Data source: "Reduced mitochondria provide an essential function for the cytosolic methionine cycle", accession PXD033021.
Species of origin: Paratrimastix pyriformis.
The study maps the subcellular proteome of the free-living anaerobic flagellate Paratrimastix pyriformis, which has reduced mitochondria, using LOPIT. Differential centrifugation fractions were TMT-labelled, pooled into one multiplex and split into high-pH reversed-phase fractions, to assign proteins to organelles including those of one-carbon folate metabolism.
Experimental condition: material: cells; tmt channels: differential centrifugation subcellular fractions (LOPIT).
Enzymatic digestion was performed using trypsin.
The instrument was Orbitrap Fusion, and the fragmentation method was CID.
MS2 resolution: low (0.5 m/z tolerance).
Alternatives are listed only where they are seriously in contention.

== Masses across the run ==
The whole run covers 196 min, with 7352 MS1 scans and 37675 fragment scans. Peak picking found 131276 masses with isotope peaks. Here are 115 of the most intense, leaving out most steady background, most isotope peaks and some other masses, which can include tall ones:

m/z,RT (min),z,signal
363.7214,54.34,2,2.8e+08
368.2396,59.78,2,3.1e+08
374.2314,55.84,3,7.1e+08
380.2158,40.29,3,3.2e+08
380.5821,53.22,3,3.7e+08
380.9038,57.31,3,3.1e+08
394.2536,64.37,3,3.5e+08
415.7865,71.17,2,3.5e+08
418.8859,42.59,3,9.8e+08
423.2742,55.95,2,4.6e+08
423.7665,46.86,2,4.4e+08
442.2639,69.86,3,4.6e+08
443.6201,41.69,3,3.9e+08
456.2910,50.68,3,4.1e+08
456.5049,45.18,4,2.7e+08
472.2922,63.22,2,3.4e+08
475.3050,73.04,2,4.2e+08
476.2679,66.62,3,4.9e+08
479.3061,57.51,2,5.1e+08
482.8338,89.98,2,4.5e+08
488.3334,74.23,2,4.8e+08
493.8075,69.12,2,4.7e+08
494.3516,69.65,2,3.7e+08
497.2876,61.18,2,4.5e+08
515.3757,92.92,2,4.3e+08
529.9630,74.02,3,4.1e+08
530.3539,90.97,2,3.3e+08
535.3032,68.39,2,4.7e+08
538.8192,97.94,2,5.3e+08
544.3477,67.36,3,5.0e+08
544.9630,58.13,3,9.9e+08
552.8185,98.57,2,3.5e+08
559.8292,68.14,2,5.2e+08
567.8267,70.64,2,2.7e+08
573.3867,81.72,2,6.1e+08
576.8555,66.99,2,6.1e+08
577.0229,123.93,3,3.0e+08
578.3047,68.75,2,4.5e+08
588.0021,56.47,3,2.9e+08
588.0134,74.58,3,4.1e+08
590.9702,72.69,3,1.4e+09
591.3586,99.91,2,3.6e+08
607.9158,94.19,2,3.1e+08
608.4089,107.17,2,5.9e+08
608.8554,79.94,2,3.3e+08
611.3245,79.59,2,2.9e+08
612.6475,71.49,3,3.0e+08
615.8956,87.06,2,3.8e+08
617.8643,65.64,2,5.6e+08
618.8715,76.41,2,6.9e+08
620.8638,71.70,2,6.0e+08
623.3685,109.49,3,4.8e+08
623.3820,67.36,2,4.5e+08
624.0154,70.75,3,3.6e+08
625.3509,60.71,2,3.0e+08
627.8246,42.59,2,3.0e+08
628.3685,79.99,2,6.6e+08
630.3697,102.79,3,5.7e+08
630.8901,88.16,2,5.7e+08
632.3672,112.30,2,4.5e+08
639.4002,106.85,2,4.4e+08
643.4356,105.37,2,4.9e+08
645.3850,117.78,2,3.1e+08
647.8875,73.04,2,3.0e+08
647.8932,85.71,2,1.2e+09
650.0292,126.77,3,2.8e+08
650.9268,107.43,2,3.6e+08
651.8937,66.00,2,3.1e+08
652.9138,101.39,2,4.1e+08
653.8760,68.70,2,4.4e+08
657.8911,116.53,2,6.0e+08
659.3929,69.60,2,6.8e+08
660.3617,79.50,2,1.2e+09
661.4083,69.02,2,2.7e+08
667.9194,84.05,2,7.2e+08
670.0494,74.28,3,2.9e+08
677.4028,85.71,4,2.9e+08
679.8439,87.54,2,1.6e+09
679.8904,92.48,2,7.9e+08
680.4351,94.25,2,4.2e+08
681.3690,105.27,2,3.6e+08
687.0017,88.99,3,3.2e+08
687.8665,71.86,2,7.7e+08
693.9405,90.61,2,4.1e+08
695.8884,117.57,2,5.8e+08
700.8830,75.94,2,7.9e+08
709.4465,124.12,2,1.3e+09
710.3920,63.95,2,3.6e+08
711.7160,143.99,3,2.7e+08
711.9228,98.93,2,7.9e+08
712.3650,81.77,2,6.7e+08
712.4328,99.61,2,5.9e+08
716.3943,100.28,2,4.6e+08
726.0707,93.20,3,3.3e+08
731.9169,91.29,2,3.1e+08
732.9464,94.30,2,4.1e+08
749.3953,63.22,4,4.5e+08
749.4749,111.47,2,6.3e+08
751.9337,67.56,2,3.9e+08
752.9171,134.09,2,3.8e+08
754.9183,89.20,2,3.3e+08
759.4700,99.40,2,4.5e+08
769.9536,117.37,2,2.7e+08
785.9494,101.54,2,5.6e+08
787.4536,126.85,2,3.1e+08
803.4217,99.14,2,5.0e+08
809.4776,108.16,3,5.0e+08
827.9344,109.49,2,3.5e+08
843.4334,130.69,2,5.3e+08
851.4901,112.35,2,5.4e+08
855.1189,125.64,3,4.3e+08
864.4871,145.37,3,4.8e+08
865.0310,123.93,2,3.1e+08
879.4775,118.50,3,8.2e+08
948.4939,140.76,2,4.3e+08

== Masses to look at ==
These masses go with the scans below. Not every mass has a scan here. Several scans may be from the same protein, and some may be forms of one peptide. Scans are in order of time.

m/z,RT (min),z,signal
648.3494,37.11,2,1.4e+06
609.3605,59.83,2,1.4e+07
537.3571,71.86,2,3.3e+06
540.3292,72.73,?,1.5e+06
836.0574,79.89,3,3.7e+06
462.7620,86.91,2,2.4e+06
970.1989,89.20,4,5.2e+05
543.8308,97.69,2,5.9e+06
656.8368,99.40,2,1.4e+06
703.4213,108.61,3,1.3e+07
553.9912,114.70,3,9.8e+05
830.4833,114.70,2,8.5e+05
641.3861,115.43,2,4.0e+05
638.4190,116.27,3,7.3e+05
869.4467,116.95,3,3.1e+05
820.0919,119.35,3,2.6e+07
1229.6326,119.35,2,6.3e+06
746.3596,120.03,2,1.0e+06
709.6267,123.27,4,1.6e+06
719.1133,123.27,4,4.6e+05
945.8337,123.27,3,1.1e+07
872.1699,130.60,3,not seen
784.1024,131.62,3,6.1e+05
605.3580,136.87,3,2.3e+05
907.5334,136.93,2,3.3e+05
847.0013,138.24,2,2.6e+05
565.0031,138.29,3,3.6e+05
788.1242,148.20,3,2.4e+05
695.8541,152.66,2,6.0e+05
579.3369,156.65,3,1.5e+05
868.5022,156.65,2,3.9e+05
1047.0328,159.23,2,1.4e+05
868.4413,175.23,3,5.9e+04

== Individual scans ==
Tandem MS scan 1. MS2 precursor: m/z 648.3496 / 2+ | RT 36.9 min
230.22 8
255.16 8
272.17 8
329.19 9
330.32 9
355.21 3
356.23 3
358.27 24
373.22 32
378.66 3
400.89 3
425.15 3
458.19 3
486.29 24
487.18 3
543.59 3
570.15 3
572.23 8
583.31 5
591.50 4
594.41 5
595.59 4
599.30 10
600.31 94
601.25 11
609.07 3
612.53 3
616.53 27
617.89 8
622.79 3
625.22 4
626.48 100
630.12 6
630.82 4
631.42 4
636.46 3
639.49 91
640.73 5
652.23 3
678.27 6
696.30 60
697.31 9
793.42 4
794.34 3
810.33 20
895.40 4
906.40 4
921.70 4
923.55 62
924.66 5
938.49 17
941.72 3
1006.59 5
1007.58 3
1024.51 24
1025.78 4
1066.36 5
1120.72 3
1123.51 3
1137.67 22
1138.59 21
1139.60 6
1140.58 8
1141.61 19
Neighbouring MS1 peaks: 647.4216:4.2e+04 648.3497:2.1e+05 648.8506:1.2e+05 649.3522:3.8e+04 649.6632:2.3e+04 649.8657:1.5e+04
Fragment matches: 272.17 y2 +PR; 373.22 y3 +T; 599.30 y5 +PE; 696.30 y6 +P; 810.33 y7 +N; 938.49 y8 +Q; 358.27 b1 +[+229.1629]-Q; 486.29 b2 +Q; 600.31 b3 +N; 923.55 b6 +PPE; 1024.51 b7 +T; 255.16 y2-NH3; 355.21 y3-H2O; 356.23 y3-NH3; 678.27 y6-H2O; 793.42 y7-NH3; 583.31 b3-NH3; 906.40 b6-NH3; 1006.59 b7-H2O; 458.19 a2; 572.23 a3; 639.49 parent-H2O++; 487.18 b2 isotope; 601.25 b3 isotope; 924.66 b6 isotope
Match: [+229.1629]-QQNPPETPR
Confidence: 0.99
Alternatives: none in contention
Source protein: Transmembrane protein (PAPYR_3475, A0ABQ8UMN6)

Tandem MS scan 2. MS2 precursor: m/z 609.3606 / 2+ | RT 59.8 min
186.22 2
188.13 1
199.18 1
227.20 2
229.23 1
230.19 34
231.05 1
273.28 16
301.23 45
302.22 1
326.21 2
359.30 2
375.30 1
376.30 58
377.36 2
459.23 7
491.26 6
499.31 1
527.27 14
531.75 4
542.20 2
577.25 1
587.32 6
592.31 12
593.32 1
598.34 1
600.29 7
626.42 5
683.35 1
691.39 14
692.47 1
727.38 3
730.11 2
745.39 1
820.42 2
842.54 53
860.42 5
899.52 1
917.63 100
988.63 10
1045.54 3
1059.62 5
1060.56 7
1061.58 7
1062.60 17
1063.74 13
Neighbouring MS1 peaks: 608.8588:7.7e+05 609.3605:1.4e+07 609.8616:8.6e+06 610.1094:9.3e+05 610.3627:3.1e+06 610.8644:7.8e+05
Fragment matches: 376.30 y1 +K[+229.1629]; 491.26 y2 +D; 592.31 y3 +T; 691.39 y4 +V; 820.42 y5 +E; 917.63 y6 +P; 459.23 y6++; 301.23 b1 +[+229.1629]-A; 527.27 b3 +PE; 626.42 b4 +V; 727.38 b5 +T; 842.54 b6 +D; 273.28 a1; 499.31 a3; 600.29 parent-H2O++; 377.36 y1 isotope; 593.32 y3 isotope; 692.47 y4 isotope
Match: [+229.1629]-APEVTDK[+229.1629]
Confidence: 0.99
Alternatives: none in contention
Source protein: phosphoglycerate mutase (2,3-diphosphoglycerate-independent) (iPGM, A0SNX3)

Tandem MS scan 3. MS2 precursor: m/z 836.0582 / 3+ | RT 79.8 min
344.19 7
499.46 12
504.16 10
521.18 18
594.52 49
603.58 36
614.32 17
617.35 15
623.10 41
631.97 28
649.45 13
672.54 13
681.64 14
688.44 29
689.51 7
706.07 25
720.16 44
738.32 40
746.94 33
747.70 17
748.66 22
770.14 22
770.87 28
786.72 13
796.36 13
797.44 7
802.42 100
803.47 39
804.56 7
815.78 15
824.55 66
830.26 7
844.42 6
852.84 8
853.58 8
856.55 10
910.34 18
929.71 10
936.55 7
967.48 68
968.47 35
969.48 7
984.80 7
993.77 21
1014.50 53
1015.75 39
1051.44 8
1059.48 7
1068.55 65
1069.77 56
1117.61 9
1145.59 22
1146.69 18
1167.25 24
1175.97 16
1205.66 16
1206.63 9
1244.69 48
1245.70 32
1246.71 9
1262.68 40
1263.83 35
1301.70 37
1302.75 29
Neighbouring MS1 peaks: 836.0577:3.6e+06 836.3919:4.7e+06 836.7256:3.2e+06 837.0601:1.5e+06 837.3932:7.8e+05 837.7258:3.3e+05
Fragment matches: 521.18 y4; 649.45 y5 +Q; 796.36 y6 +F; 967.48 y8 +GN; 1068.55 y9 +T; 1205.66 y10 +H; 603.58 y10++; 1262.68 y11 +G; 631.97 y11++; 681.64 y12++ +V; 746.94 y13++ +M; 852.84 y15++ +PD; 1059.48 y19++; 617.35 b3 +[+229.1629]-C[+57.0215]NL; 688.44 b4 +A; 802.42 b5 +N; 1014.50 b7 +PD; 1145.59 b8 +M; 1244.69 b9 +V; 1301.70 b10 +G; 720.16 b11++ +H; 929.71 b15++; 993.77 b16++ +Q; 1051.44 y9-NH3; 672.54 y12-H2O++; 936.55 y17-H2O++; 910.34 y7 or y16++; 830.26 parent-H2O+++; 689.51 b4 isotope; 797.44 y6 isotope; 803.47 b5 isotope; 968.47 y8 isotope; 1146.69 b8 isotope; 1206.63 y10 isotope; 1245.70 b9 isotope; 1263.83 y11 isotope; 1302.75 b10 isotope
Match: [+229.1629]-C[+57.0215]NLANPDMVGHTGNFQSC[+57.0215]VR
Confidence: 0.99
Alternatives: none in contention
Source protein: phosphoglycerate mutase (2,3-diphosphoglycerate-independent) (iPGM, A0SNX3)

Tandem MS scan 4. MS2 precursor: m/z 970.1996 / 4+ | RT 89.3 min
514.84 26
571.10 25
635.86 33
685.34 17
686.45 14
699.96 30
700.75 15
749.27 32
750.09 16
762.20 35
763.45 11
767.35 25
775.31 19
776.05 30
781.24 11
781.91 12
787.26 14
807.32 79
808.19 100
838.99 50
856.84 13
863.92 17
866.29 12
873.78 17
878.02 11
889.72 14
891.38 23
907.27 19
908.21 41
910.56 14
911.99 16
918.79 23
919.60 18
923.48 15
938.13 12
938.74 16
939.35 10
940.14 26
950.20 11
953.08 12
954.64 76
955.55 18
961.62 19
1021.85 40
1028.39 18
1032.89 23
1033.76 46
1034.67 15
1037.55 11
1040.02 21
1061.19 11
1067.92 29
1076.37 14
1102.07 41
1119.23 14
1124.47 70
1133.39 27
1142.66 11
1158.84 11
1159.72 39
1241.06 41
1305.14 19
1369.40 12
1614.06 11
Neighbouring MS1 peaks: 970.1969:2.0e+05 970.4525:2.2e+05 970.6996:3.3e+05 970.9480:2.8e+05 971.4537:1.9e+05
Fragment matches: 749.27 y4; 807.32 y12++; 1021.85 y16++; 1158.84 y18++ +DC[+57.0215]; 1241.06 y19++ +Y; 1369.40 y21++ +EQ; 762.20 b5; 891.38 b6 +E; 1028.39 b7 +H; 514.84 b7++; 571.10 b8++ +L; 635.86 b9++ +E; 699.96 b10++ +Q; 781.24 b11++ +Y; 838.99 b12++ +D; 918.79 b13++ +C[+57.0215]; 1032.89 b15++ +VE; 1133.39 b17++ +SL; 1614.06 b26++; 1119.23 b27+++ +E; 907.27 y14++ or y21-H2O+++; 1076.37 b16++ or b26+++; 750.09 y4 isotope
Match: [+229.1629]-SGC[+57.0215]IDEHLEQYDC[+57.0215]VESLPNAQTESHPEM[+15.9949]K[+229.1629]
Confidence: 0.99
Alternatives: none in contention
Source protein: phosphoglycerate mutase (2,3-diphosphoglycerate-independent) (iPGM, A0SNX3)

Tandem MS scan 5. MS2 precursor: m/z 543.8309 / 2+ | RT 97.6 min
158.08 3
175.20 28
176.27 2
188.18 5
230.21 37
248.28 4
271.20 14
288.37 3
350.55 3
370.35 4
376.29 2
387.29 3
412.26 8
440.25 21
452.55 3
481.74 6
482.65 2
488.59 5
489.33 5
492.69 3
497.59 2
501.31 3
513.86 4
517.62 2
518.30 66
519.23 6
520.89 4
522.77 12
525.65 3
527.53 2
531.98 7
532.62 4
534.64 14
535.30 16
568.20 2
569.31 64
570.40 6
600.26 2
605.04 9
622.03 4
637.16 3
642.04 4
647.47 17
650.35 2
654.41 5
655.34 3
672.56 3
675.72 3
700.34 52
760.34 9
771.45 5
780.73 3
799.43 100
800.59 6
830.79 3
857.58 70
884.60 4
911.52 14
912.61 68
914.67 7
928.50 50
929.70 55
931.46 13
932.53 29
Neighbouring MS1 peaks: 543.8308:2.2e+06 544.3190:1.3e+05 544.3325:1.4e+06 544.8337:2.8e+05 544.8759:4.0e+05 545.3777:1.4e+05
Fragment matches: 175.20 y1 +R; 387.29 y3 +VI; 518.30 y4 +M; 647.47 y5 +E; 760.34 y6 +I; 440.25 b2 +[+229.1629]-PI; 569.31 b3 +E; 700.34 b4 +M; 799.43 b5 +V; 912.61 b6 +I; 158.08 y1-NH3; 271.20 y2-NH3; 501.31 y4-NH3; 412.26 a2; 771.45 a5; 534.64 parent-H2O++; 519.23 y4 isotope; 570.40 b3 isotope; 800.59 b5 isotope
Match: [+229.1629]-PIEMVIR
Confidence: 0.99
Alternatives: none in contention
Source protein: Transmembrane protein (PAPYR_3475, A0ABQ8UMN6)

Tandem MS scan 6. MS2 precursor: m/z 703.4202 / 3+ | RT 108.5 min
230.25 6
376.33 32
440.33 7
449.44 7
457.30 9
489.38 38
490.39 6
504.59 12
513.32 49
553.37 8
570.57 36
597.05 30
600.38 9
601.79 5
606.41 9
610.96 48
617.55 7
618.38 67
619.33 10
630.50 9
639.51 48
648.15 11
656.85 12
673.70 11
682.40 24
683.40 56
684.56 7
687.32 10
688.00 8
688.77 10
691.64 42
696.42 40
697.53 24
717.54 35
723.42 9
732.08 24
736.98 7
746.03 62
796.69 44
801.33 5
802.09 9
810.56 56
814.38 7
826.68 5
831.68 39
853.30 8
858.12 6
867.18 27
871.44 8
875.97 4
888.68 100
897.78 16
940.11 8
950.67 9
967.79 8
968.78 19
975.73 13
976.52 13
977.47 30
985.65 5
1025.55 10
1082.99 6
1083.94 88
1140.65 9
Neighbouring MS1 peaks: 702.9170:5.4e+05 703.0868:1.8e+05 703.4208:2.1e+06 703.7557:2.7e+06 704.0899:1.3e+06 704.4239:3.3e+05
Fragment matches: 376.33 y1 +K[+229.1629]; 489.38 y2 +I; 618.38 y3 +E; 717.54 y4 +V; 831.68 y5 +N; 888.68 y6 +G; 1025.55 y7 +H; 1140.65 y8 +D; 606.41 y9++ +A; 656.85 y10++ +T; 826.68 y13++ +LII; 457.30 b3 +[+229.1629]-GGI; 570.57 b4 +L; 683.40 b5 +I; 796.69 b6 +I; 897.78 b7 +T; 968.78 b8 +A; 1083.94 b9 +D; 610.96 b10++ +H; 639.51 b11++ +G; 696.42 b12++ +N; 746.03 b13++ +V; 810.56 b14++ +E; 867.18 b15++ +I; 600.38 y3-H2O; 648.15 y10-H2O++; 950.67 b8-H2O; 630.50 b11-H2O++; 736.98 b13-H2O++; 858.12 b15-H2O++; 490.39 y2 isotope; 619.33 y3 isotope; 684.56 b5 isotope
Match: [+229.1629]-GGILIITADHGNVEIK[+229.1629]
Confidence: 0.99
Alternatives: none in contention
Source protein: phosphoglycerate mutase (2,3-diphosphoglycerate-independent) (iPGM, A0SNX3)

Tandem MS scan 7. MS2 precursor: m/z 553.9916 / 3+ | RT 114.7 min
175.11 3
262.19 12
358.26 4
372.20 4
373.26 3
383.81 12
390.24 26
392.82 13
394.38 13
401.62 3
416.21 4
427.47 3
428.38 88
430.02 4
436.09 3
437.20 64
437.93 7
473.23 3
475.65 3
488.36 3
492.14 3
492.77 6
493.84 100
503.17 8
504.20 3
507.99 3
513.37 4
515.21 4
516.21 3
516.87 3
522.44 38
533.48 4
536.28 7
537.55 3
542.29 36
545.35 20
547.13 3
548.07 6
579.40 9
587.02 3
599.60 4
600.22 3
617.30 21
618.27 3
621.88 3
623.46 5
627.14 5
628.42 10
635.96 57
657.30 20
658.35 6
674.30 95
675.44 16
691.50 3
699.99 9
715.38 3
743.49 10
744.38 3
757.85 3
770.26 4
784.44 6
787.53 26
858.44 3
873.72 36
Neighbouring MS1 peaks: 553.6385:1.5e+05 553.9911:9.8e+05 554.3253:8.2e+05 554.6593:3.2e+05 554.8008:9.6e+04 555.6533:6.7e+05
Fragment matches: 175.11 y1 +R; 262.19 y2 +S; 390.24 y3 +Q; 503.17 y4 +I; 617.30 y5 +N; 674.30 y6 +G; 787.53 y7 +L; 394.38 y7++; 858.44 y8 +A; 473.23 y9++ +S; 516.87 y10++ +S; 515.21 b3 +[+229.1629]-ITA; 628.42 b4 +I; 715.38 b5 +S; 873.72 b7 +SA; 437.20 b7++; 493.84 b8++ +L; 522.44 b9++ +G; 579.40 b10++ +N; 635.96 b11++ +I; 699.99 b12++ +Q; 743.49 b13++ +S; 372.20 y3-H2O; 657.30 y6-NH3; 784.44 b6-H2O; 428.38 b7-H2O++; 504.20 y4 isotope; 618.27 y5 isotope; 658.35 y6-NH3 isotope; 675.44 y6 isotope
Match: [+229.1629]-ITAISSALGNIQSR
Confidence: 0.99
Alternatives: none in contention
Source protein: E3 ubiquitin-protein ligase (PAPYR_5721, A0ABQ8UMF3)

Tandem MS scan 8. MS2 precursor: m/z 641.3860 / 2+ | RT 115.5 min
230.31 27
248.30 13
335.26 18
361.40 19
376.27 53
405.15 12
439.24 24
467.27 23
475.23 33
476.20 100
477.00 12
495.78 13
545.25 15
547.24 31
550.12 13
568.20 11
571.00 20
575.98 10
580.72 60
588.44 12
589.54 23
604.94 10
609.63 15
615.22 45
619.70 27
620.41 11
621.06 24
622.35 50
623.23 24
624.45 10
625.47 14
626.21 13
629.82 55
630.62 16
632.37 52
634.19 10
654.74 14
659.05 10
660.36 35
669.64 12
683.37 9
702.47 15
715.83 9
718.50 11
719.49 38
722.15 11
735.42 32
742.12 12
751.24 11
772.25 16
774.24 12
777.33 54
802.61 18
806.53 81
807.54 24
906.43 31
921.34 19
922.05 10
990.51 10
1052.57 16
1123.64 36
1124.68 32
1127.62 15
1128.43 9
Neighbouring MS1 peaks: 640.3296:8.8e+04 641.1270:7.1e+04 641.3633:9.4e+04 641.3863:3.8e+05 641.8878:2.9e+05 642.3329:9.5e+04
Fragment matches: 376.27 y1 +K[+229.1629]; 475.23 y2 +V; 622.35 y3 +F; 735.42 y4 +L; 806.53 y5 +A; 476.20 b2 +[+229.1629]-MD; 547.24 b3 +A; 660.36 b4 +L; 906.43 b6 +FV; 632.37 parent-H2O++; 623.23 y3 isotope; 807.54 y5 isotope
Match: [+229.1629]-MDALFVK[+229.1629]
Confidence: 0.99
Alternatives: none in contention
Source protein: DNA double-strand break repair Rad50 ATPase (PAPYR_7345, A0ABQ8UIM0)

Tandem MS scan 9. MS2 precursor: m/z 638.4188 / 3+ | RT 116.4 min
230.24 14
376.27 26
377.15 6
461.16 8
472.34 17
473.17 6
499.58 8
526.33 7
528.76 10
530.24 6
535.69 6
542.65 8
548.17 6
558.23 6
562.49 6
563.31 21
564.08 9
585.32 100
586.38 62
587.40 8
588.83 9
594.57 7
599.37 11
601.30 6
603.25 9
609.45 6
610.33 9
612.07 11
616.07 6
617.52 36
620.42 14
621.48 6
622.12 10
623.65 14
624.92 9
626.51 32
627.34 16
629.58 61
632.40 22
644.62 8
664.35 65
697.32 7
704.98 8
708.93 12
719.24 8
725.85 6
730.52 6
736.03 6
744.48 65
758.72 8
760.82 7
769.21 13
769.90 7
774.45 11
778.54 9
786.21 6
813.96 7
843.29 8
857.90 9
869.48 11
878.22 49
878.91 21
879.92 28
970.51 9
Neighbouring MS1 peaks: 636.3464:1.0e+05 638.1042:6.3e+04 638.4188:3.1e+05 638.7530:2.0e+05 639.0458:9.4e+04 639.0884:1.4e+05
Fragment matches: 376.27 y1 +K[+229.1629]; 585.32 y6++; 813.96 y11++; 558.23 b4; 629.58 b5 +A; 744.48 b6 +D; 970.51 b8 +LL; 664.35 b9++ +K[+229.1629]; 472.34 y2-NH3 or y4++; 377.15 y1 isotope
Match: [+229.1629]-GTGLADLLK[+229.1629]PIK[+229.1629]
Confidence: 0.60
Alternatives: [+229.1629]-GTGLADILK[+229.1629]PIK[+229.1629] (prob. 0.35)
Source protein: DNA double-strand break repair Rad50 ATPase (PAPYR_7345, A0ABQ8UIM0)

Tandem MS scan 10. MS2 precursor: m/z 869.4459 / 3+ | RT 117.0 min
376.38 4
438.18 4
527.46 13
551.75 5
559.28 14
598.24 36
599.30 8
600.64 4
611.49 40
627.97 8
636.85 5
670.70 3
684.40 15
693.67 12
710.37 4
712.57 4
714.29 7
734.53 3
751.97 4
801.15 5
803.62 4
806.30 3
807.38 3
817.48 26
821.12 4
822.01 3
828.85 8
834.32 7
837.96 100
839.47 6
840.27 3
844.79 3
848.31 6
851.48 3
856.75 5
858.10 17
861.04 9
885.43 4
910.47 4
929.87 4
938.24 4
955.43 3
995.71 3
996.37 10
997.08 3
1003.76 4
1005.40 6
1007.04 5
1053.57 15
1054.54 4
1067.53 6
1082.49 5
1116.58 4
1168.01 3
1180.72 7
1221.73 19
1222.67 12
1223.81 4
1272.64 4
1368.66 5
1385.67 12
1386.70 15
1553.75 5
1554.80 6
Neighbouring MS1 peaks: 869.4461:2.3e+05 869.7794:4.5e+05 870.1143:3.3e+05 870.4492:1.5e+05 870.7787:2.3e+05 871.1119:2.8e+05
Fragment matches: 598.24 y6; 885.43 y9 +SSI; 1053.57 y11 +PA; 527.46 y11++; 1221.73 y13 +PA; 611.49 y13++; 714.29 b7; 1272.64 b12; 1385.67 b13 +L; 693.67 b13++; 1553.75 b15 +PA; 910.47 b9-H2O; 1368.66 b13-NH3; 684.40 b13-H2O++; 599.30 y6 isotope; 1054.54 y11 isotope; 1222.67 y13 isotope; 1554.80 b15 isotope
Match: ANVNPAFDVNETLPAPASSIPSAAPR
Confidence: 0.90
Alternatives: none in contention
Source protein: Transmembrane protein (PAPYR_3475, A0ABQ8UMN6)

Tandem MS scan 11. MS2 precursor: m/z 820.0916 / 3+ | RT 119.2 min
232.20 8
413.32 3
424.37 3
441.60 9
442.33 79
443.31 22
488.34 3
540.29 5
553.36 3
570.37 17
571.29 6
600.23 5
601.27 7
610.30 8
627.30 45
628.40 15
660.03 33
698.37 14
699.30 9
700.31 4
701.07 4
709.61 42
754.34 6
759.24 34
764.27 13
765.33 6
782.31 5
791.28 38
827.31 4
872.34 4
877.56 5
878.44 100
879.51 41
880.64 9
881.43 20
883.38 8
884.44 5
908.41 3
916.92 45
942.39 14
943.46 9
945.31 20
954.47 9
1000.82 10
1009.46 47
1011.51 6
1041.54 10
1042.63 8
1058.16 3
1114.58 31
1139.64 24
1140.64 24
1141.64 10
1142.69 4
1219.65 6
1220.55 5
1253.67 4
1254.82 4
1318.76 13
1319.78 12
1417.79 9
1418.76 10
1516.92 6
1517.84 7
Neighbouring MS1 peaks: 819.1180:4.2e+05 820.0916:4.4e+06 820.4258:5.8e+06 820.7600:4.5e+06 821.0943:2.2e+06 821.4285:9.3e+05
Fragment matches: 232.20 y2 +GR; 442.33 y4 +PI; 570.37 y5 +Q; 627.30 y6 +G; 698.37 y7 +A; 827.31 y8 +E; 942.39 y9 +D; 1041.54 y10 +V; 791.28 y15++; 601.27 b3 +[+229.1629]-QDQ; 764.27 b4 +Y; 878.44 b5 +N; 1219.65 b8 +PPF; 1318.76 b9 +V; 660.03 b9++; 1417.79 b10 +V; 709.61 b10++; 1516.92 b11 +V; 759.24 b11++; 881.43 b13++ +DE; 916.92 b14++ +A; 945.31 b15++ +G; 1009.46 b16++ +Q; 424.37 y4-H2O; 553.36 y5-NH3; 610.30 y6-NH3 or b8++; 443.31 y4 isotope; 571.29 y5 isotope; 628.40 y6 isotope; 765.33 b4 isotope; 879.51 b5 isotope; 943.46 y9 isotope; 1220.55 b8 isotope; 1319.78 b9 isotope; 1418.76 b10 isotope
Match: [+229.1629]-QDQYNPPFVVVDEAGQPIGR
Confidence: 0.99
Alternatives: none in contention
Source protein: phosphoglycerate mutase (2,3-diphosphoglycerate-independent) (iPGM, A0SNX3)

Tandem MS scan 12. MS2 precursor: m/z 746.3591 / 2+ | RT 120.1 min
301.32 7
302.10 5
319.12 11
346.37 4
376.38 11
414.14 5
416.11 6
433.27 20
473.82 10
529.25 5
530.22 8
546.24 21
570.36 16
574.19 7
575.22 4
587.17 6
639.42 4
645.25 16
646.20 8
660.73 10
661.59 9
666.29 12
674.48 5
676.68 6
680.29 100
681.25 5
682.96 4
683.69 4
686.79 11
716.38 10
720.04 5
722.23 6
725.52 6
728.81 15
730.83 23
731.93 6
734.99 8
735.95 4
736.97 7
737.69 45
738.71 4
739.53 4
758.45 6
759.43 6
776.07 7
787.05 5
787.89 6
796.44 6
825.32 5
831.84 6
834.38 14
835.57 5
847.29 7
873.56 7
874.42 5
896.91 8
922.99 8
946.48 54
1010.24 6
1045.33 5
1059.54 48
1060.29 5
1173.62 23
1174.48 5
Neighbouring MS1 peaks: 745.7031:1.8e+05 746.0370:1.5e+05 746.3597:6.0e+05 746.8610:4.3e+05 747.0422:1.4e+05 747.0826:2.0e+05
Fragment matches: 319.12 y2 +WN; 433.27 y3 +N; 546.24 y4 +I; 645.25 y5 +V; 716.38 y6 +A; 847.29 b6; 946.48 b7 +V; 1059.54 b8 +I; 1173.62 b9 +N; 416.11 y3-NH3; 529.25 y4-NH3; 759.43 b5-NH3; 737.69 parent-H2O++; 646.20 y5 isotope; 1174.48 b9 isotope
Match: [+229.1629]-MQDGDAVINWN
Confidence: 0.99
Alternatives: none in contention
Source protein: phosphoglycerate mutase (2,3-diphosphoglycerate-independent) (iPGM, A0SNX3)

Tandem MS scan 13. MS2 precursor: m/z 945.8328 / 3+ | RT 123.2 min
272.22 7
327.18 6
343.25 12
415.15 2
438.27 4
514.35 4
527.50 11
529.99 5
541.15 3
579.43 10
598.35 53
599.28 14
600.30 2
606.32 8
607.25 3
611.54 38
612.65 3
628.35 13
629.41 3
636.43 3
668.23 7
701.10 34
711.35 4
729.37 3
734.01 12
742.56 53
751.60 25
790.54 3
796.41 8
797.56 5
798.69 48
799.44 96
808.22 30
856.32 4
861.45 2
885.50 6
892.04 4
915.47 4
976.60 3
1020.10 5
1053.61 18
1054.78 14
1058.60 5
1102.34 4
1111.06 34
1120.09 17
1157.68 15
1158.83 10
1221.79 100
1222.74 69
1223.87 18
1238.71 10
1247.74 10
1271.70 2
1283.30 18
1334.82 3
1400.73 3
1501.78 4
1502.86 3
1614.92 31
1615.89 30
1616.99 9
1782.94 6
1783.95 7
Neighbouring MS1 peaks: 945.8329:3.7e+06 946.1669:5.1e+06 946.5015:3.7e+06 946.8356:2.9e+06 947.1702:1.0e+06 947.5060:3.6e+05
Against scan 10, the neutral mass is about 229.16 Da heavier. The peaks in common include that scan's y6, y9, y11, y11++, y13 and y13++. Shifted by that mass, divided by the ion's charge: that scan's b12 to 1501.78, b13 to 1614.92, b13++ to 808.22, b15 to 1782.94.
Fragment matches: 272.22 y2 +PR; 343.25 y3 +A; 598.35 y6 +PSA; 711.35 y7 +I; 798.69 y8 +S; 885.50 y9 +S; 1053.61 y11 +PA; 527.50 y11++; 1221.79 y13 +PA; 611.54 y13++; 1334.82 y14 +L; 514.35 b3 +[+229.1629]-ANV; 628.35 b4 +N; 796.41 b6 +PA; 1058.60 b8 +FD; 1157.68 b9 +V; 579.43 b9++; 1271.70 b10 +N; 1400.73 b11 +E; 701.10 b11++; 1501.78 b12 +T; 751.60 b12++; 1614.92 b13 +L; 808.22 b13++; 1782.94 b15 +PA; 892.04 b15++; 599.28 y6 isotope; 629.41 b4 isotope; 1054.78 y11 isotope; 1158.83 b9 isotope; 1222.74 y13 isotope; 1502.86 b12 isotope; 1615.89 b13 isotope; 1783.95 b15 isotope
Match: [+229.1629]-ANVNPAFDVNETLPAPASSIPSAAPR
Confidence: 0.99
Alternatives: none in contention
Source protein: Transmembrane protein (PAPYR_3475, A0ABQ8UMN6)

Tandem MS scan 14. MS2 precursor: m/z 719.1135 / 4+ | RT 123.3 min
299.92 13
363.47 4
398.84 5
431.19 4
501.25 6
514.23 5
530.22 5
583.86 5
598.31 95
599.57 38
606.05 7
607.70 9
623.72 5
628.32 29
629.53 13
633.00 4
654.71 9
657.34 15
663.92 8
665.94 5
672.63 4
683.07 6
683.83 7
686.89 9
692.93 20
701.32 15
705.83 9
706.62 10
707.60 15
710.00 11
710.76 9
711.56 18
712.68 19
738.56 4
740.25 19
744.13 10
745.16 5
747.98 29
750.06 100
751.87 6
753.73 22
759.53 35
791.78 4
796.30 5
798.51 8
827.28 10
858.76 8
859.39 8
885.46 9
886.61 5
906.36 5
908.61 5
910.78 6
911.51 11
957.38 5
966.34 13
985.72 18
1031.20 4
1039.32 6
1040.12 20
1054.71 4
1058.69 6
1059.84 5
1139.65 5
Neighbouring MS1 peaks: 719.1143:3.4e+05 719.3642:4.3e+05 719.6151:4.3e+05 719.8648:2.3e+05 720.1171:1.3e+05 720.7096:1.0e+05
Fragment matches: 501.25 y5; 598.31 y6 +P; 299.92 y6++; 711.56 y7 +I; 798.51 y8 +S; 885.46 y9 +S; 859.39 y17++; 908.61 y18++ +V; 966.34 y19++ +D; 514.23 b3 +[+229.1629]-ANV; 628.32 b4 +N; 796.30 b6 +PA; 1058.69 b8 +FD; 827.28 b13++; 1139.65 b9-H2O; 886.61 y9 isotope
Match: [+229.1629]-ANVNPAFDVNETLPAPASSIPSAAPR and a calcium ion in place of two protons (+37.947 Da), position not fixed by the fragments
Confidence: 0.40
Alternatives: other (prob. 0.60)
Source protein: Transmembrane protein (PAPYR_3475, A0ABQ8UMN6), if the peptide is right

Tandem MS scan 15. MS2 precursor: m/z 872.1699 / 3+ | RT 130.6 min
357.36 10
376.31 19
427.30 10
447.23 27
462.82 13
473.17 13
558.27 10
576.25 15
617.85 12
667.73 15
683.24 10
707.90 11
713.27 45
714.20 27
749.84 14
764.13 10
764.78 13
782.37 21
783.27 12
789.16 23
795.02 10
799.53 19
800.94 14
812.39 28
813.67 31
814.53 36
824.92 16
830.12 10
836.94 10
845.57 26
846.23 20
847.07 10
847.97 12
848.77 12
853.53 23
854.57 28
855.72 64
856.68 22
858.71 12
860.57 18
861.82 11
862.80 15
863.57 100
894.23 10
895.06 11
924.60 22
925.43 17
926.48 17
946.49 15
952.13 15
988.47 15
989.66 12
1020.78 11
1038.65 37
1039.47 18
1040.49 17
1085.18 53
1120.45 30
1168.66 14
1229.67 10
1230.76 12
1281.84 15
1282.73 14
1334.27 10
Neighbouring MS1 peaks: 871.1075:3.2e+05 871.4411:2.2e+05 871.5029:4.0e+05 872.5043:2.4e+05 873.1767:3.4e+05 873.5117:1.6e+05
Fragment matches: 376.31 y1 +K[+229.1629]; 447.23 y2 +A; 576.25 y3 +Q[+0.9840]; 713.27 y4 +H; 357.36 y4++; 812.39 y5 +V; 1168.66 y8 +NEL; 1281.84 y9 +I; 789.16 y12++ +PVV; 846.23 y13++ +N; 473.17 b2 +[+229.1629]-EN; 683.24 b4 +PI; 782.37 b5 +V; 853.53 b6 +A; 924.60 b7 +A; 1038.65 b8 +N; 617.85 b10++ +PV; 667.73 b11++ +V; 845.57 b14++ +INE; 714.20 y4 isotope; 783.27 b5 isotope; 1039.47 b8 isotope; 1282.73 y9 isotope
Match: [+229.1629]-ENPIVAANPVVINELVHQ[+0.9840]AK[+229.1629]
Confidence: 0.98
Alternatives: none in contention
Source protein: phosphoglycerate mutase (2,3-diphosphoglycerate-independent) (iPGM, A0SNX3)

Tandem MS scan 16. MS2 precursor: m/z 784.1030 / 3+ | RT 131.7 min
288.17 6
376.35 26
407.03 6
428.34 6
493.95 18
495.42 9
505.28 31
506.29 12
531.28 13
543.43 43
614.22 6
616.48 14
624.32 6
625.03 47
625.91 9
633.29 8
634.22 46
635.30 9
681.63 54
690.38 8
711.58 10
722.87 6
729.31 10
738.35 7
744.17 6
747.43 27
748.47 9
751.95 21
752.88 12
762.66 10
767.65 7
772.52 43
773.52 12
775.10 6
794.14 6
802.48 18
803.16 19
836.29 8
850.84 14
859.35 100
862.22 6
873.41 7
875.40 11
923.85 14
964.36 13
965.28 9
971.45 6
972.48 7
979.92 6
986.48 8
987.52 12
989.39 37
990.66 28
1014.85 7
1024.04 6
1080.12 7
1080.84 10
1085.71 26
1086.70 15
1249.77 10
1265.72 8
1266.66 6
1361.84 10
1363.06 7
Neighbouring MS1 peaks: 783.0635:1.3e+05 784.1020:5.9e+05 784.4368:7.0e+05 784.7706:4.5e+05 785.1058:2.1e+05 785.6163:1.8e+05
Fragment matches: 376.35 y1 +K[+229.1629]; 505.28 y2 +E; 634.22 y3 +E; 747.43 y4 +L; 875.40 y5 +Q; 989.39 y6 +N; 495.42 y6++; 1265.72 y8 +YI; 633.29 y8++; 862.22 y13++; 531.28 b3 +[+229.1629]-DVS; 729.31 b5 +PT; 873.41 b7 +SG; 986.48 b8 +L; 493.95 b8++; 1085.71 b9 +V; 543.43 b9++; 625.03 b10++ +Y; 1361.84 b11 +I; 681.63 b11++; 738.35 b12++ +N; 859.35 b14++ +QL; 923.85 b15++ +E; 971.45 y6-H2O; 972.48 y6-NH3; 624.32 y8-H2O++; 802.48 b13++ or y12-H2O++; 506.29 y2 isotope; 635.30 y3 isotope; 748.47 y4 isotope; 1086.70 b9 isotope; 1266.66 y8 isotope
Match: [+229.1629]-DVSPTSGLVYINQLEEK[+229.1629]
Confidence: 0.99
Alternatives: none in contention
Source protein: phosphoglycerate mutase (2,3-diphosphoglycerate-independent) (iPGM, A0SNX3)

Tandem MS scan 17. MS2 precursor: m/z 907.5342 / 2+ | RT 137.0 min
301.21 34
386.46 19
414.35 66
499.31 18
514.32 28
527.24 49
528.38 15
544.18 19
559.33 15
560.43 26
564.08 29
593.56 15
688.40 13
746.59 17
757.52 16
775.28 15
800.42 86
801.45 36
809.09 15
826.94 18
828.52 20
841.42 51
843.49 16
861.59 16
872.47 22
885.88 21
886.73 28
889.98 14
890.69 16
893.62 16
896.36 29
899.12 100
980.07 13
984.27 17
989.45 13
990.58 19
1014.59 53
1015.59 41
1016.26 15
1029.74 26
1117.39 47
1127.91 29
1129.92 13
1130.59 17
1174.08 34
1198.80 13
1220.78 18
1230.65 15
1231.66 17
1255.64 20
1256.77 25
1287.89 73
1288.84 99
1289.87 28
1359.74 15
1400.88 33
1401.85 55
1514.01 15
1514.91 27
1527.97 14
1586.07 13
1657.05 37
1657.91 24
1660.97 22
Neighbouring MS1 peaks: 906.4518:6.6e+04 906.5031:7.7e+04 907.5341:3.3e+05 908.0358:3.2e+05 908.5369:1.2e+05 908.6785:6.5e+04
Fragment matches: 559.33 y5; 688.40 y6 +E; 1014.59 y9 +NLV; 1230.65 y11 +TD; 1287.89 y12 +G; 1400.88 y13 +I; 1514.01 y14 +L; 757.52 y14++; 301.21 b1 +[+229.1629]-A; 414.35 b2 +L; 527.24 b3 +I; 800.42 b6 +GTD; 1255.64 b10; 896.36 b7-H2O; 386.46 a2; 499.31 a3; 528.38 b3 isotope; 801.45 b6 isotope; 1015.59 y9 isotope
Match: [+229.1629]-ALIGTDNLVELAVTR
Confidence: 0.99
Alternatives: none in contention
Source protein: DNA double-strand break repair Rad50 ATPase (PAPYR_7345, A0ABQ8UIM0)

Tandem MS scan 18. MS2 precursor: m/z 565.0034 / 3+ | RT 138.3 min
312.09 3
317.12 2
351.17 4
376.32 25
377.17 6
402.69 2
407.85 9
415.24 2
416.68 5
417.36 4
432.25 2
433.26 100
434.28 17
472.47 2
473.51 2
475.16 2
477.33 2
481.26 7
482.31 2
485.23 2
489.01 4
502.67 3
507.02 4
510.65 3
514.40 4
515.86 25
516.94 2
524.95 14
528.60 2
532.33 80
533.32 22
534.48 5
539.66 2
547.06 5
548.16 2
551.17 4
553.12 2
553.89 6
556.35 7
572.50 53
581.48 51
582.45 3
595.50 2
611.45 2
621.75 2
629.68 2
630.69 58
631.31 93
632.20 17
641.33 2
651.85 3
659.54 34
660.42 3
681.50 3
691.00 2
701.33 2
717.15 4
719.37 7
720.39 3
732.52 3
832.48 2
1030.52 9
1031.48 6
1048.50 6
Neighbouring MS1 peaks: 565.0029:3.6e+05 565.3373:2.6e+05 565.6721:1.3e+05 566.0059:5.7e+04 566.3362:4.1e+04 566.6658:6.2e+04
Fragment matches: 376.32 y1 +K[+229.1629]; 433.26 y2 +G; 532.33 y3 +V; 732.52 y5 +SI; 317.12 b1 +[+229.1629]-S; 719.37 b5; 832.48 b6 +L; 416.68 b6++; 481.26 b7++ +E; 1048.50 b8 +S; 524.95 b8++; 581.48 b9++ +I; 631.31 b10++ +V; 659.54 b11++ +G; 415.24 y2-H2O; 701.33 b5-H2O; 407.85 b6-H2O++; 1030.52 b8-H2O; 515.86 b8-H2O++; 572.50 b9-H2O++; 377.17 y1 isotope; 434.28 y2 isotope; 720.39 b5 isotope; 1031.48 b8-H2O isotope
Match: [+229.1629]-SPFASLESIVGK[+229.1629]
Confidence: 0.99
Alternatives: none in contention
Source protein: DNA double-strand break repair Rad50 ATPase (PAPYR_7345, A0ABQ8UIM0)

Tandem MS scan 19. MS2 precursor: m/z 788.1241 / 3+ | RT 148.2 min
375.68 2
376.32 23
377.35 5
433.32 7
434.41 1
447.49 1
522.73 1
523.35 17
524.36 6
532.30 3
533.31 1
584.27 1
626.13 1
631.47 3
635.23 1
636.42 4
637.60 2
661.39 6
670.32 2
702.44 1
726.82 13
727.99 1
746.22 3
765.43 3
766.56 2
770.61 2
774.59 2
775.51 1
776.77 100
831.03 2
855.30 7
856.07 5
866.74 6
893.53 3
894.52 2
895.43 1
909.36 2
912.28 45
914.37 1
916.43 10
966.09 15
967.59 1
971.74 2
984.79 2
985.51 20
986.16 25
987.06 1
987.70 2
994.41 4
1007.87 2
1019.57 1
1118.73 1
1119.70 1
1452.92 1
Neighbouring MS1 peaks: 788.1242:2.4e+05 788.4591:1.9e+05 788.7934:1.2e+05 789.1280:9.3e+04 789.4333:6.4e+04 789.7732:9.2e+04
Fragment matches: 376.32 y1 +K[+229.1629]; 433.32 y2 +G; 532.30 y3 +V; 631.47 y4 +V; 746.22 b13++; 866.74 b16++ +GIA; 916.43 b17++ +V; 994.41 b19++ +VG; 765.43 b14-H2O++; 985.51 b19-H2O++ or b19-NH3++; 377.35 y1 isotope; 533.31 y3 isotope
Match: [+229.1629]-GFASQDAIVGPFAGIAVVGK[+229.1629]
Confidence: 0.90
Alternatives: none in contention
Source protein: Cytidylyltransferase domain protein (PAPYR_1128, A0ABQ8UXI2)

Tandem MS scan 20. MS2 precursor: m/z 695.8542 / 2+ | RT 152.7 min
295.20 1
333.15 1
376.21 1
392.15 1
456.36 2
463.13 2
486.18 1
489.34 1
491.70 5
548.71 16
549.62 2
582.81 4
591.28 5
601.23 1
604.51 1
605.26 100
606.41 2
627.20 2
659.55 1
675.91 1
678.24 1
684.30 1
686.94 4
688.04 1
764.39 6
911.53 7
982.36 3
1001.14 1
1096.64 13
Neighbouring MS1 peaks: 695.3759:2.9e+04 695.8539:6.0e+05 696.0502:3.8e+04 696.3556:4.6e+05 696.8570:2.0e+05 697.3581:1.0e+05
Fragment matches: 295.20 y2 +IY; 764.39 b4; 911.53 b5 +F; 982.36 b6 +A; 1096.64 b7 +N; 463.13 y4-NH3; 686.94 parent-H2O++
Match: [+229.1629]-WNAYFANIY
Confidence: 0.99
Alternatives: none in contention
Source protein: Transmembrane protein (PAPYR_3475, A0ABQ8UMN6)

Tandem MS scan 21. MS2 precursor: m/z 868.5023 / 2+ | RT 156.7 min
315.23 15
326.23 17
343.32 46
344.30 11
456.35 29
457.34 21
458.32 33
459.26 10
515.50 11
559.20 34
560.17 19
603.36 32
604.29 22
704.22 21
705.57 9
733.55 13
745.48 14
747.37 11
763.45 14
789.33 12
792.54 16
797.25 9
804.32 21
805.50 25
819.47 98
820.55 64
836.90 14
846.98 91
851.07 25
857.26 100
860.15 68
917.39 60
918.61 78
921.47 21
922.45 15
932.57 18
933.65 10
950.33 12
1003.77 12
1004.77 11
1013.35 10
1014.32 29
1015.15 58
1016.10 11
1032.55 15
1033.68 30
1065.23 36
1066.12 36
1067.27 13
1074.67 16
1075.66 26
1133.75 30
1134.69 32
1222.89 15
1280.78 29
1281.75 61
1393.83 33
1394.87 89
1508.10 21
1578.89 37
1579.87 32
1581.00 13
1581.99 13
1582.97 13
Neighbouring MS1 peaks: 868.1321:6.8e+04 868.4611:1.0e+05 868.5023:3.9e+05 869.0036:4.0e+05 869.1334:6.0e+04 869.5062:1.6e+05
Fragment matches: 515.50 y5; 733.55 y7 +AF; 804.32 y8 +A; 917.39 y9 +I; 1032.55 y10 +D; 1133.75 y11 +T; 1280.78 y12 +F; 1393.83 y13 +L; 456.35 b2 +[+229.1629]-LL; 603.36 b3 +F; 819.47 b5 +TD; 932.57 b6 +I; 1003.77 b7 +A; 1074.67 b8 +A; 326.23 y3-NH3; 315.23 a1; 343.32 y3 or b1; 820.55 b5 isotope; 933.65 b6 isotope
Match: [+229.1629]-LLFTDIAAFATPAR
Confidence: 0.99
Alternatives: none in contention
Source protein: DNA double-strand break repair Rad50 ATPase (PAPYR_7345, A0ABQ8UIM0)

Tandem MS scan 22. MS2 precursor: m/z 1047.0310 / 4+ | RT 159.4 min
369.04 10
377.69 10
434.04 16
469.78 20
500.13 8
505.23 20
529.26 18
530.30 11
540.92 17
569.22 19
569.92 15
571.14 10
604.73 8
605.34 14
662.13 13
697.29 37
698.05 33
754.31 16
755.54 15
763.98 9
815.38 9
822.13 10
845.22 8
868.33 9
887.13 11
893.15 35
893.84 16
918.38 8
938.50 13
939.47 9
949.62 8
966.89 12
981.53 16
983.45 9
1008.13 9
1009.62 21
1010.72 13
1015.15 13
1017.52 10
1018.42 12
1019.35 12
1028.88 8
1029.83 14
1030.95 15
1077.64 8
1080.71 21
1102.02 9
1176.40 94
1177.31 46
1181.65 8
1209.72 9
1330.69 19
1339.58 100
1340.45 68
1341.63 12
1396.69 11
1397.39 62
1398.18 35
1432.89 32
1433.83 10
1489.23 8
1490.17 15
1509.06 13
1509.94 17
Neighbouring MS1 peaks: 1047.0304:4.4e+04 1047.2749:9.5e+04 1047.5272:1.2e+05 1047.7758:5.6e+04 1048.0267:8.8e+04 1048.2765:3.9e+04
Fragment matches: 369.04 y3 +GHR; 1028.88 y18++; 1176.40 y21++ +PTP; 1339.58 y24++ +PTQ; 893.15 y24+++; 1396.69 y25++ +D; 1489.23 y27++ +NA; 529.26 b3 +[+229.1629]-ALD; 754.31 b5 +PQ; 938.50 b7 +LA; 1009.62 b8 +A; 1080.71 b9 +A; 697.29 b13++; 949.62 y26-NH3+++; 1008.13 b19-H2O++; 939.47 b7 isotope; 1010.72 b8 isotope
Match: [+229.1629]-ALDPQLAAAGANADPTQPTPLSEAYATVIDQAFYDGHR
Confidence: 0.90
Alternatives: none in contention
Source protein: DNA double-strand break repair Rad50 ATPase (PAPYR_7345, A0ABQ8UIM0)

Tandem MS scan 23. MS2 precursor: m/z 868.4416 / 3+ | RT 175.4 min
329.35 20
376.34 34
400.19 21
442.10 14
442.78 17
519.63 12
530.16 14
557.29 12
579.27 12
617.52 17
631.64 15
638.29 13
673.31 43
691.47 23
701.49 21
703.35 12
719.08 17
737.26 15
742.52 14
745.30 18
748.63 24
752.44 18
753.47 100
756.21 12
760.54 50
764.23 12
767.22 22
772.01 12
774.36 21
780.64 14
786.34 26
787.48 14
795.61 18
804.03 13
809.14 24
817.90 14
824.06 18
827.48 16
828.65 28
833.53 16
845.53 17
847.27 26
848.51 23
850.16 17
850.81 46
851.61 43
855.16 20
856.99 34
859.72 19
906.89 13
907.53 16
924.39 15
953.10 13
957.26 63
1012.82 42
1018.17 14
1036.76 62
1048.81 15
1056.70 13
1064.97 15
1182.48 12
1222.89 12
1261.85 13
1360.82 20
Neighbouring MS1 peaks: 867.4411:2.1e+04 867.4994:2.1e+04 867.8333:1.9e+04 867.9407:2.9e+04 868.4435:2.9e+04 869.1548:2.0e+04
Fragment matches: no assignments
Match: no peptide assigned

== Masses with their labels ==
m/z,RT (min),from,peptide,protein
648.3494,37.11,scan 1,[+229.1629]-QQNPPETPR,Transmembrane protein (A0ABQ8UMN6)
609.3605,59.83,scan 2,[+229.1629]-APEVTDK[+229.1629],iPGM
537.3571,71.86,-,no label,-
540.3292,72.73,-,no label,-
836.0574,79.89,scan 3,[+229.1629]-C[+57.0215]NLANPDMVGHTGNFQSC[+57.0215]VR,iPGM
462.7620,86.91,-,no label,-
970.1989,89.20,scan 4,[+229.1629]-SGC[+57.0215]IDEHLEQYDC[+57.0215]VESLPNAQTESHPEM[+15.9949]K[+229.1629],iPGM
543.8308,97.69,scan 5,[+229.1629]-PIEMVIR,Transmembrane protein (A0ABQ8UMN6)
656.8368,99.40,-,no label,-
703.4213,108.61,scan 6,[+229.1629]-GGILIITADHGNVEIK[+229.1629],iPGM
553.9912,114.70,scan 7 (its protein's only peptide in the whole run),[+229.1629]-ITAISSALGNIQSR,E3 ubiquitin-protein ligase (A0ABQ8UMF3) (rests on one peptide)
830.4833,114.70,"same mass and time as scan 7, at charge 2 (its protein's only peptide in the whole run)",[+229.1629]-ITAISSALGNIQSR,E3 ubiquitin-protein ligase (A0ABQ8UMF3) (rests on one peptide)
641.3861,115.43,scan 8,[+229.1629]-MDALFVK[+229.1629],DNA double-strand break repair Rad50 ATPase (A0ABQ8UIM0)
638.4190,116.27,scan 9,[+229.1629]-GTGLADLLK[+229.1629]PIK[+229.1629] (I or L uncertain),DNA double-strand break repair Rad50 ATPase (A0ABQ8UIM0)
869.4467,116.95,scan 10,ANVNPAFDVNETLPAPASSIPSAAPR,Transmembrane protein (A0ABQ8UMN6)
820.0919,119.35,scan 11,[+229.1629]-QDQYNPPFVVVDEAGQPIGR,iPGM
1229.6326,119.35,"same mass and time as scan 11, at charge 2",[+229.1629]-QDQYNPPFVVVDEAGQPIGR,iPGM
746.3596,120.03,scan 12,[+229.1629]-MQDGDAVINWN,iPGM
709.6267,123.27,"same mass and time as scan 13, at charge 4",[+229.1629]-ANVNPAFDVNETLPAPASSIPSAAPR,Transmembrane protein (A0ABQ8UMN6)
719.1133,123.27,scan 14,"[+229.1629]-ANVNPAFDVNETLPAPASSIPSAAPR and a calcium ion in place of two protons (+37.947 Da), position not fixed by the fragments (only a guess)","Transmembrane protein (A0ABQ8UMN6), if the peptide is right"
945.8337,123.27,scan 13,[+229.1629]-ANVNPAFDVNETLPAPASSIPSAAPR,Transmembrane protein (A0ABQ8UMN6)
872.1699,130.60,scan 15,[+229.1629]-ENPIVAANPVVINELVHQ[+0.9840]AK[+229.1629],iPGM
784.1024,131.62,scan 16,[+229.1629]-DVSPTSGLVYINQLEEK[+229.1629],iPGM
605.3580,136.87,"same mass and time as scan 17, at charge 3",[+229.1629]-ALIGTDNLVELAVTR,DNA double-strand break repair Rad50 ATPase (A0ABQ8UIM0)
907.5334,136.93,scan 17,[+229.1629]-ALIGTDNLVELAVTR,DNA double-strand break repair Rad50 ATPase (A0ABQ8UIM0)
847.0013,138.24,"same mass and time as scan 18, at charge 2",[+229.1629]-SPFASLESIVGK[+229.1629],DNA double-strand break repair Rad50 ATPase (A0ABQ8UIM0)
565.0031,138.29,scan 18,[+229.1629]-SPFASLESIVGK[+229.1629],DNA double-strand break repair Rad50 ATPase (A0ABQ8UIM0)
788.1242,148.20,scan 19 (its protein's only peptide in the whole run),[+229.1629]-GFASQDAIVGPFAGIAVVGK[+229.1629],Cytidylyltransferase domain protein (A0ABQ8UXI2) (rests on one peptide)
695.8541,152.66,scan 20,[+229.1629]-WNAYFANIY,Transmembrane protein (A0ABQ8UMN6)
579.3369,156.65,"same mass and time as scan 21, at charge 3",[+229.1629]-LLFTDIAAFATPAR,DNA double-strand break repair Rad50 ATPase (A0ABQ8UIM0)
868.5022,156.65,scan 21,[+229.1629]-LLFTDIAAFATPAR,DNA double-strand break repair Rad50 ATPase (A0ABQ8UIM0)
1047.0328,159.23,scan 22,[+229.1629]-ALDPQLAAAGANADPTQPTPLSEAYATVIDQAFYDGHR,DNA double-strand break repair Rad50 ATPase (A0ABQ8UIM0)
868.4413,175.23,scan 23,no label,-

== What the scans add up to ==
- Scans 1, 5, 10, 13 and 20: 4 peptides of Transmembrane protein (PAPYR_3475, A0ABQ8UMN6). These scans cover residues 19-27, 48-73, 90-98 and 304-310 of its 328 residues. Scan 14 may belong here too.
- Scans 2, 3, 4, 6, 11, 12, 15 and 16: 8 peptides of phosphoglycerate mutase (2,3-diphosphoglycerate-independent) (iPGM, A0SNX3). These scans cover residues 37-56, 174-190, 267-297, 389-424, 439-458 and 478-493 of its 567 residues.
- Scans 8, 9, 17, 18, 21 and 22: 6 peptides of DNA double-strand break repair Rad50 ATPase (PAPYR_7345, A0ABQ8UIM0). These scans cover residues 668-705, 1336-1347, 3877-3883, 4962-4976, 5112-5125 and 6001-6012 of its 7794 residues.